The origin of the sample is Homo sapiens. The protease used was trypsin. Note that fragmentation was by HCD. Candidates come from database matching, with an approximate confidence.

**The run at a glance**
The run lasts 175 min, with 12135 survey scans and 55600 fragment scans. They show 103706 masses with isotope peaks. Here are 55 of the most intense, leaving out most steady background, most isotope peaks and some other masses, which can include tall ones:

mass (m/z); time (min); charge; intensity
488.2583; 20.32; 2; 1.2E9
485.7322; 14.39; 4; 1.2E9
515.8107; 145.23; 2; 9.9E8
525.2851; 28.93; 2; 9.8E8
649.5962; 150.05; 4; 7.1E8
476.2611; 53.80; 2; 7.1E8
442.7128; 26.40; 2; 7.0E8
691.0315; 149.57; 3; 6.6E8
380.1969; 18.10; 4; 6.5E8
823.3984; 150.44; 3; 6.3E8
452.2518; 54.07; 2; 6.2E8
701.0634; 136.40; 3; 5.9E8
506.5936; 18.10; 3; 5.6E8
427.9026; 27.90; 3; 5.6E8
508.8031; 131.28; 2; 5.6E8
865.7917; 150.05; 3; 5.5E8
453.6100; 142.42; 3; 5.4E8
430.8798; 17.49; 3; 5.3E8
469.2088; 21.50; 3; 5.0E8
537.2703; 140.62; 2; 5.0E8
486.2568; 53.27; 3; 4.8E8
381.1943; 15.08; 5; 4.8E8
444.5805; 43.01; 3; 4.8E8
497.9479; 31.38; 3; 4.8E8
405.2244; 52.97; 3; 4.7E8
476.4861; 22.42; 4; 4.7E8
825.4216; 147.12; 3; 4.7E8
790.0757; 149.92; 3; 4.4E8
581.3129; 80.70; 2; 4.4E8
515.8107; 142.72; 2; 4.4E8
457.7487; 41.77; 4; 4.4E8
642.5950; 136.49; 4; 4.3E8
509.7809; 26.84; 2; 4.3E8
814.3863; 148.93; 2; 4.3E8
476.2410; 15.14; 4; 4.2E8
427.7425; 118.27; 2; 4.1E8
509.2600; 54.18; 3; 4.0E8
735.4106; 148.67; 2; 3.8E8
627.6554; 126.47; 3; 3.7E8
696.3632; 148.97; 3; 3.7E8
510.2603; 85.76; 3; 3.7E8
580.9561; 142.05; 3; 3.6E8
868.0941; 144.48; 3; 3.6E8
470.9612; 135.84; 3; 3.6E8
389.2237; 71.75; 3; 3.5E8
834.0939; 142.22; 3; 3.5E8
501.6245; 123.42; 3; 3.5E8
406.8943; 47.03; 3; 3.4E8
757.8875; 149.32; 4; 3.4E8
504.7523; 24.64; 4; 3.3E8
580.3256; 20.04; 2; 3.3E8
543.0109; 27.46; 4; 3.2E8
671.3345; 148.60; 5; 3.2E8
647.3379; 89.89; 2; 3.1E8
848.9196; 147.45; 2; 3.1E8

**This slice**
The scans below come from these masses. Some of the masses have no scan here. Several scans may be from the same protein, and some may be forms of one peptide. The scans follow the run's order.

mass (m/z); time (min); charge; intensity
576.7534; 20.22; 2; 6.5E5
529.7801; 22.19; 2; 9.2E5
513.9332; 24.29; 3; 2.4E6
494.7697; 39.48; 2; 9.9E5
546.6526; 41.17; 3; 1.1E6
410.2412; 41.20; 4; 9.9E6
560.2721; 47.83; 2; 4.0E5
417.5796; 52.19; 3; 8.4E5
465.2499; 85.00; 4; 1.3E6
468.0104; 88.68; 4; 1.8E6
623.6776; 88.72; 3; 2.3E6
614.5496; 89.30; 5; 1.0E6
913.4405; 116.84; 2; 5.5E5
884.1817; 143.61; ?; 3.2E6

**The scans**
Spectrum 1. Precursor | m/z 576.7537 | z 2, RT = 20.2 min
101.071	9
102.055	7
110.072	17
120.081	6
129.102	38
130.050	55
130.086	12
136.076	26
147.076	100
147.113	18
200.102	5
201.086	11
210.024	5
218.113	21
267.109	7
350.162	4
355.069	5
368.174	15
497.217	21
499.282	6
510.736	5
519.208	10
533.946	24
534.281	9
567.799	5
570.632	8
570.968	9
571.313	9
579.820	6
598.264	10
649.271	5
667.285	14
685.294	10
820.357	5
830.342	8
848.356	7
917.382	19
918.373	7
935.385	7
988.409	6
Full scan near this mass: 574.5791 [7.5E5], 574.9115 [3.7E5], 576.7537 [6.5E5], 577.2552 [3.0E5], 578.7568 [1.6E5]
Rank 1: MVHETSYSAQ, confident
From: Microtubule-associated protein 6 (MAP6, Q96JE9)
What each peak is:
m/z 101.07: imm Q
m/z 102.06: imm E
m/z 110.07: imm H
m/z 130.05: y_1-NH3
m/z 136.08: imm Y
m/z 147.08: y_1
m/z 200.10: y_2-H2O
m/z 201.09: y_2-NH3
m/z 218.11: y_2
m/z 267.11: internal HE
m/z 350.16: b_3-H2O
m/z 368.17: b_3
m/z 497.22: b_4
m/z 598.26: b_5
m/z 667.29: b_6-H2O
m/z 685.29: b_6
m/z 830.34: b_7-H2O
m/z 848.36: b_7
m/z 917.38: b_8-H2O
m/z 935.39: b_8
m/z 988.41: b_9-H2O

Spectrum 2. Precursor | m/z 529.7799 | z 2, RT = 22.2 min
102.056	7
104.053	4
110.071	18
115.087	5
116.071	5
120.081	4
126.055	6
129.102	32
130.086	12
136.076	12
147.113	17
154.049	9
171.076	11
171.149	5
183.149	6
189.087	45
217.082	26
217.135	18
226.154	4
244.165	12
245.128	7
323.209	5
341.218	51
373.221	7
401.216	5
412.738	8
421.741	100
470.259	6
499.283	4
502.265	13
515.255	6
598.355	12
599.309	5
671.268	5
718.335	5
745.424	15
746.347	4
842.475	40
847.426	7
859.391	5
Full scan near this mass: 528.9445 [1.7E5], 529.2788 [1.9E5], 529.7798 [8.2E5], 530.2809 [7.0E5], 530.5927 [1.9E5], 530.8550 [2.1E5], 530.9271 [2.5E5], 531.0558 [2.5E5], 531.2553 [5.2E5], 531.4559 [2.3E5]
Rank 1: SEPFKEPPK, confident
From: Microtubule-associated protein 6 (MAP6, Q96JE9)
What each peak is:
m/z 102.06: imm E
m/z 120.08: imm F
m/z 129.10: y_1-H2O
m/z 130.09: y_1-NH3
m/z 147.11: y_1
m/z 189.09: a_2
m/z 217.08: b_2
m/z 217.14: internal PF-CO
m/z 226.15: y_2-H2O
m/z 244.17: y_2
m/z 245.13: internal PF
m/z 323.21: y_3-H2O
m/z 341.22: y_3
m/z 373.22: internal PFK
m/z 412.74: y_7-H2O^2
m/z 421.74: y_7^2
m/z 470.26: y_4
m/z 502.27: internal EPFK
m/z 598.36: y_5
m/z 718.34: b_6
m/z 745.42: y_6
m/z 842.48: y_7

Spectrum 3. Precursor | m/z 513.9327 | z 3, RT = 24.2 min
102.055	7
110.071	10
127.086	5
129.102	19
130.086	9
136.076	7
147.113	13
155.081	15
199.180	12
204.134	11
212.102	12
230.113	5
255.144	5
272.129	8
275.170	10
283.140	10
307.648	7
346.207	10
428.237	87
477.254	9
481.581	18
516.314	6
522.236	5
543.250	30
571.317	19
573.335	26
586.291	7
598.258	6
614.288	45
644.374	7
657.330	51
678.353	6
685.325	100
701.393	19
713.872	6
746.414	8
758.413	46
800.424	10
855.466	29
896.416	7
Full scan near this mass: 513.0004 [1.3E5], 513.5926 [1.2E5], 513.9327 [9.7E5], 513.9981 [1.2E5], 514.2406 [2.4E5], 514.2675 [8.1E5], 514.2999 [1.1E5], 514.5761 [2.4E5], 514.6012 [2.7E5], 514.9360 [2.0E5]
Rank 1: REQEAAPGGAGGLAAGK, confident
From: Microtubule-associated protein 6 (MAP6, Q96JE9)
What each peak is:
m/z 102.06: imm E
m/z 127.09: internal PG-CO
m/z 129.10: y_1-H2O
m/z 130.09: y_1-NH3
m/z 147.11: y_1
m/z 155.08: internal PG
m/z 204.13: y_2
m/z 212.10: internal PGG
m/z 272.13: b_4^2
m/z 275.17: y_3
m/z 283.14: internal APGG
m/z 307.65: b_5^2
m/z 346.21: y_4
m/z 428.24: y_11^2
m/z 516.31: y_6
m/z 543.25: b_4
m/z 573.34: y_7
m/z 586.29: a_5
m/z 614.29: b_5
m/z 644.37: y_8
m/z 657.33: a_6
m/z 685.33: b_6
m/z 701.39: y_9
m/z 758.41: y_10
m/z 855.47: y_11
m/z 896.42: b_9

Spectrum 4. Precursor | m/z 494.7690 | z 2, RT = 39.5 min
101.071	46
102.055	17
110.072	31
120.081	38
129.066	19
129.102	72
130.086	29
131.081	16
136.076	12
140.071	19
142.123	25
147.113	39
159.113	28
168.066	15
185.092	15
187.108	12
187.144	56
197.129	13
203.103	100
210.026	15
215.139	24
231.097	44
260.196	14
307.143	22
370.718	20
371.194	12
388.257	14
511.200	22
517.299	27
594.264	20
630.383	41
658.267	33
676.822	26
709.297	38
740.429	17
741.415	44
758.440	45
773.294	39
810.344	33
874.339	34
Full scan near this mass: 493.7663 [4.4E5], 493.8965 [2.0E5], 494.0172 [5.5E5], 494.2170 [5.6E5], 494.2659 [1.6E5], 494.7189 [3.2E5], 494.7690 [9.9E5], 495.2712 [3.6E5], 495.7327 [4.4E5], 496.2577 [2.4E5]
Rank 1: TEQLEQLK, confident
From: Isoform 4 of Calcium-binding and coiled-coil domain-containing protein 2 (CALCOCO2, Q13137-4) (or a close relative)
What each peak is:
m/z 101.07: imm Q
m/z 102.06: imm E
m/z 129.10: y_1-H2O
m/z 130.09: y_1-NH3
m/z 147.11: y_1
m/z 203.10: a_2
m/z 231.10: b_2
m/z 260.20: y_2
m/z 370.72: y_6-H2O^2
m/z 371.19: internal EQL
m/z 388.26: y_3
m/z 517.30: y_4
m/z 630.38: y_5
m/z 740.43: y_6-H2O
m/z 741.42: y_6-NH3
m/z 758.44: y_6

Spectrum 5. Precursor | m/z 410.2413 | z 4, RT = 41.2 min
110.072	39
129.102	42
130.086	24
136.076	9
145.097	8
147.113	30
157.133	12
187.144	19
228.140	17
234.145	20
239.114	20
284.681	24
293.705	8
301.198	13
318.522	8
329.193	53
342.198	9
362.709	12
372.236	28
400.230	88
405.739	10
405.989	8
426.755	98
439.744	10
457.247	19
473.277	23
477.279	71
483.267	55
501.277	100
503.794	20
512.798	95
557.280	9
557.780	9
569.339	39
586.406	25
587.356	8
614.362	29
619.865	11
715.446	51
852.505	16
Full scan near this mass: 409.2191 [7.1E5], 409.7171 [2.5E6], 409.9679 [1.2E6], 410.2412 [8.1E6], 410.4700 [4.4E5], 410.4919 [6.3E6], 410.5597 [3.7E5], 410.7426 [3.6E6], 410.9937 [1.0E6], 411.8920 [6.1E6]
Rank 1: RTAATLATHELRAVK, confident
From: Leucine-rich repeat-containing protein 47 (LRRC47, Q8N1G4)
What each peak is:
m/z 110.07: imm H
m/z 129.10: y_1-H2O
m/z 130.09: y_1-NH3
m/z 147.11: y_1
m/z 239.11: internal TH
m/z 293.71: y_5^2
m/z 301.20: a_3
m/z 318.52: y_8^3
m/z 329.19: b_3
m/z 342.20: y_9^3
m/z 372.24: a_4
m/z 400.23: b_4
m/z 405.74: precursor-H2O^4
m/z 405.99: precursor-NH3^4
m/z 426.76: y_7^2
m/z 477.28: y_8^2
m/z 483.27: b_5-H2O
m/z 501.28: b_5
m/z 503.79: y_9-H2O^2
m/z 512.80: y_9^2
m/z 569.34: y_10^2
m/z 586.41: y_5
m/z 614.36: b_6
m/z 619.87: y_11^2
m/z 715.45: y_6
m/z 852.51: y_7

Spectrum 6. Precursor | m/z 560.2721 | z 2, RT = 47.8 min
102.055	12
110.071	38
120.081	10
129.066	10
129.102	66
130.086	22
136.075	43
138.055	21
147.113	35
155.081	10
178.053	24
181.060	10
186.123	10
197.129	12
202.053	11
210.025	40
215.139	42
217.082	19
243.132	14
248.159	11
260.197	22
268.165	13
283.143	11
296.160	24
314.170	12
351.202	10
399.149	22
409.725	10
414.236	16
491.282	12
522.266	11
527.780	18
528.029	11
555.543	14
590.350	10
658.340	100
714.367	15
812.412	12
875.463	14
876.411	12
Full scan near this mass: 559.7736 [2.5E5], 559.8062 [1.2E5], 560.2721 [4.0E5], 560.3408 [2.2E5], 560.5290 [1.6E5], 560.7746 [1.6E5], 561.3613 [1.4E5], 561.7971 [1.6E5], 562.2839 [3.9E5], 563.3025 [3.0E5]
Rank 1: DEGPMVSASVK, confident
From: Microtubule-associated protein 6 (MAP6, Q96JE9)
What each peak is:
m/z 102.06: imm E
m/z 129.10: y_1-H2O
m/z 130.09: y_1-NH3
m/z 147.11: y_1
m/z 217.08: a_2
m/z 399.15: b_4
m/z 409.73: y_8^2
m/z 491.28: y_5
m/z 590.35: y_6
m/z 875.46: y_9

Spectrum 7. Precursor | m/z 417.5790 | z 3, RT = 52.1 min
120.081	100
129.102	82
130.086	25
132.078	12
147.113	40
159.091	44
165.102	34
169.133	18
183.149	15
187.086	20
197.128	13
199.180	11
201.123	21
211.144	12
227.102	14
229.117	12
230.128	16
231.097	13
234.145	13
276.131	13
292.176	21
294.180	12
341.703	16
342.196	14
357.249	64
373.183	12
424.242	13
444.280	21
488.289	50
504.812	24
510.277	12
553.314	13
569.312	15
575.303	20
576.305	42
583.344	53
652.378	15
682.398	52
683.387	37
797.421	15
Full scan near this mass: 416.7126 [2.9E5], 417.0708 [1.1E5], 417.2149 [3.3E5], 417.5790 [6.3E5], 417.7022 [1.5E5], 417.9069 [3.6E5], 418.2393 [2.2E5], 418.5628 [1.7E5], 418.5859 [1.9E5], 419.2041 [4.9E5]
Rank 1: NQGRIVPEPLK, confident
From: Microtubule-associated protein 6 (MAP6, Q96JE9)
What each peak is:
m/z 129.10: y_1-H2O
m/z 130.09: y_1-NH3
m/z 147.11: y_1
m/z 292.18: y_5^2
m/z 357.25: y_3
m/z 504.81: y_9^2
m/z 569.31: b_5
m/z 583.34: y_5

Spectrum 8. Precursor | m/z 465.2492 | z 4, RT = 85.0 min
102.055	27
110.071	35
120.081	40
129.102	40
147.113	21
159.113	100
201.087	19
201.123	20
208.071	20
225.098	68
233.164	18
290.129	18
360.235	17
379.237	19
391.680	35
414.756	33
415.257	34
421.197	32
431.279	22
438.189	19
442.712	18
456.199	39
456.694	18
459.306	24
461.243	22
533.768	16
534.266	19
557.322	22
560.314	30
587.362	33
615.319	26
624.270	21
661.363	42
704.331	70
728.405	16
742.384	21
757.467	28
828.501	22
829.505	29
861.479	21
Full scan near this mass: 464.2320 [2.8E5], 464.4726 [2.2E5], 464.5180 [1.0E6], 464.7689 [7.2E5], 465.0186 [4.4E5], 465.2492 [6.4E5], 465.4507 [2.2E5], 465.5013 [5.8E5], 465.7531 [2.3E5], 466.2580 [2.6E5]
Rank 1: KENDHLFLSLTEQRK, confident
From: Isoform 4 of Calcium-binding and coiled-coil domain-containing protein 2 (CALCOCO2, Q13137-4) (or a close relative)
What each peak is:
m/z 102.06: imm E
m/z 110.07: imm H
m/z 120.08: imm F
m/z 129.10: y_1-H2O
m/z 147.11: y_1
m/z 415.26: internal LSLT
m/z 442.71: b_7^2
m/z 533.77: b_9-H2O^2
m/z 534.27: b_9-NH3^2
m/z 560.31: y_4
m/z 624.27: b_5
m/z 661.36: y_5
m/z 861.48: y_7
Further peaks fit a co-eluting peptide: SVQRGSLAEVAGLQVGRK, 4+, precursor 464.52. Ions: y_3 360.24, y_4 459.31, y_5 587.36, b_6 615.32, b_7 728.41, y_7 757.47, y_8 828.50

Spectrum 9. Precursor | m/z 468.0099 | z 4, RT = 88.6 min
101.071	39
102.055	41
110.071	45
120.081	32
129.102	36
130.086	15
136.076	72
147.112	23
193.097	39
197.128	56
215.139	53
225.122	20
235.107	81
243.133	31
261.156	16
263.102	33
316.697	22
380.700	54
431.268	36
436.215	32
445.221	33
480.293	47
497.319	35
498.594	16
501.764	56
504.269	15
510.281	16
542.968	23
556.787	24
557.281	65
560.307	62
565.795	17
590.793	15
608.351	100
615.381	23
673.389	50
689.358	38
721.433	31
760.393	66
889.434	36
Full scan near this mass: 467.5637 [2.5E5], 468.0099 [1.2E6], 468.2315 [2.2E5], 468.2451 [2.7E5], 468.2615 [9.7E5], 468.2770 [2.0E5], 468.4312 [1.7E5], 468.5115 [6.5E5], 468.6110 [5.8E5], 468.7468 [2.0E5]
Rank 1: ELVRQLQLEAEEQRK, confident
From: Leucine-rich repeat-containing protein 47 (LRRC47, Q8N1G4)
What each peak is:
m/z 101.07: imm Q
m/z 102.06: a_1
m/z 129.10: y_1-H2O
m/z 130.09: y_1-NH3
m/z 147.11: y_1
m/z 215.14: a_2
m/z 225.12: b_2-H2O
m/z 243.13: b_2
m/z 380.70: y_6^2
m/z 431.27: y_3
m/z 436.22: y_7-H2O^2
m/z 445.22: y_7^2
m/z 480.29: b_4-H2O
m/z 497.32: internal LVRQ
m/z 501.76: y_8^2
m/z 542.97: y_13^3
m/z 556.79: y_9-H2O^2
m/z 557.28: y_9-NH3^2
m/z 560.31: y_4
m/z 565.80: y_9^2
m/z 608.35: b_5-H2O
m/z 689.36: y_5
m/z 721.43: b_6-H2O
m/z 760.39: y_6
m/z 889.43: y_7

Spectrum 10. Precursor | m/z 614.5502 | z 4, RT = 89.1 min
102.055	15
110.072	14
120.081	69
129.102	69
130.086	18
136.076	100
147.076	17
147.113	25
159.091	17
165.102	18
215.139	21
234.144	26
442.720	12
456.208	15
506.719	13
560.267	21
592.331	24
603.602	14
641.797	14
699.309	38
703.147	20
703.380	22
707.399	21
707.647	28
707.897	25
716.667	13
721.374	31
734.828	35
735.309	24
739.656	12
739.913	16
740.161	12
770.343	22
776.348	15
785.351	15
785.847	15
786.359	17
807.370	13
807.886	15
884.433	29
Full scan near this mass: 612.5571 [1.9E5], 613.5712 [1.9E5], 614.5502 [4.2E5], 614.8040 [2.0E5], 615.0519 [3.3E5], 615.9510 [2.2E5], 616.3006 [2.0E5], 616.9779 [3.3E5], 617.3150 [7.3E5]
Rank 1: unknown

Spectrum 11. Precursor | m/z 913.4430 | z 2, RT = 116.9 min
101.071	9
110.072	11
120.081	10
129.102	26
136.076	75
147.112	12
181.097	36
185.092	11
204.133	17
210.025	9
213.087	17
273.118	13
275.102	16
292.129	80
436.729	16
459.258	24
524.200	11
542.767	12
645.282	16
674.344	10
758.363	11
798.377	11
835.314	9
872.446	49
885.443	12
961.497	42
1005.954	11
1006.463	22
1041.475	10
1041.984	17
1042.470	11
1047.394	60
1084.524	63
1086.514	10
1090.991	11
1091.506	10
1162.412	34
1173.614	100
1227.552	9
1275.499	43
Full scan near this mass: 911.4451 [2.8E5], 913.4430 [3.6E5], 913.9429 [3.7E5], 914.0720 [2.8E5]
Rank 1: ADAVSGQLPDPTTNPSAGK, leaning
From: Leucine-rich repeat-containing protein 47 (LRRC47, Q8N1G4), if the peptide is right
What each peak is:
m/z 101.07: imm Q
m/z 129.10: y_1-H2O
m/z 147.11: y_1
m/z 204.13: y_2
m/z 273.12: internal SGQ
m/z 436.73: y_9^2
m/z 459.26: y_5
m/z 542.77: y_11^2
m/z 674.34: y_7
m/z 758.36: y_8-NH3
m/z 872.45: y_9
m/z 1084.52: y_11

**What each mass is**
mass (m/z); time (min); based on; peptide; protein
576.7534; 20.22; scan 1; MVHETSYSAQ; MAP6
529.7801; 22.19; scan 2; SEPFKEPPK; MAP6
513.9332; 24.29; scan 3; REQEAAPGGAGGLAAGK; MAP6
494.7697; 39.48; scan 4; TEQLEQLK; CALCOCO2 (or a close relative)
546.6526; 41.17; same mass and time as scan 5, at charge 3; RTAATLATHELRAVK; LRRC47
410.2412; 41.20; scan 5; RTAATLATHELRAVK; LRRC47
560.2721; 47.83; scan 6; DEGPMVSASVK; MAP6
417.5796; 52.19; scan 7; NQGRIVPEPLK; MAP6
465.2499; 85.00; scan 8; KENDHLFLSLTEQRK; CALCOCO2 (or a close relative)
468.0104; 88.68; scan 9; ELVRQLQLEAEEQRK; LRRC47
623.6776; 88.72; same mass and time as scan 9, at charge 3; ELVRQLQLEAEEQRK; LRRC47
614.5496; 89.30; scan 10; no label; -
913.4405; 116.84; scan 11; ADAVSGQLPDPTTNPSAGK (uncertain); LRRC47, if the peptide is right
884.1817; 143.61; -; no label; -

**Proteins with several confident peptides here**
- Scans 1, 2, 3, 6 and 7: 5 peptides of Microtubule-associated protein 6 (MAP6, Q96JE9). These scans cover residues 213-229, 330-339, 365-373, 583-593 and 737-747 of its 813 residues.
- Scans 4 and 8: 2 peptides of Isoform 4 of Calcium-binding and coiled-coil domain-containing protein 2 (CALCOCO2, Q13137-4). These scans cover residues 279-301 of its 470 residues. Each could also come from a close relative.
- Scans 5 and 9: 2 peptides of Leucine-rich repeat-containing protein 47 (LRRC47, Q8N1G4). These scans cover residues 370-384 and 411-425 of its 583 residues. Scan 11 may belong here too.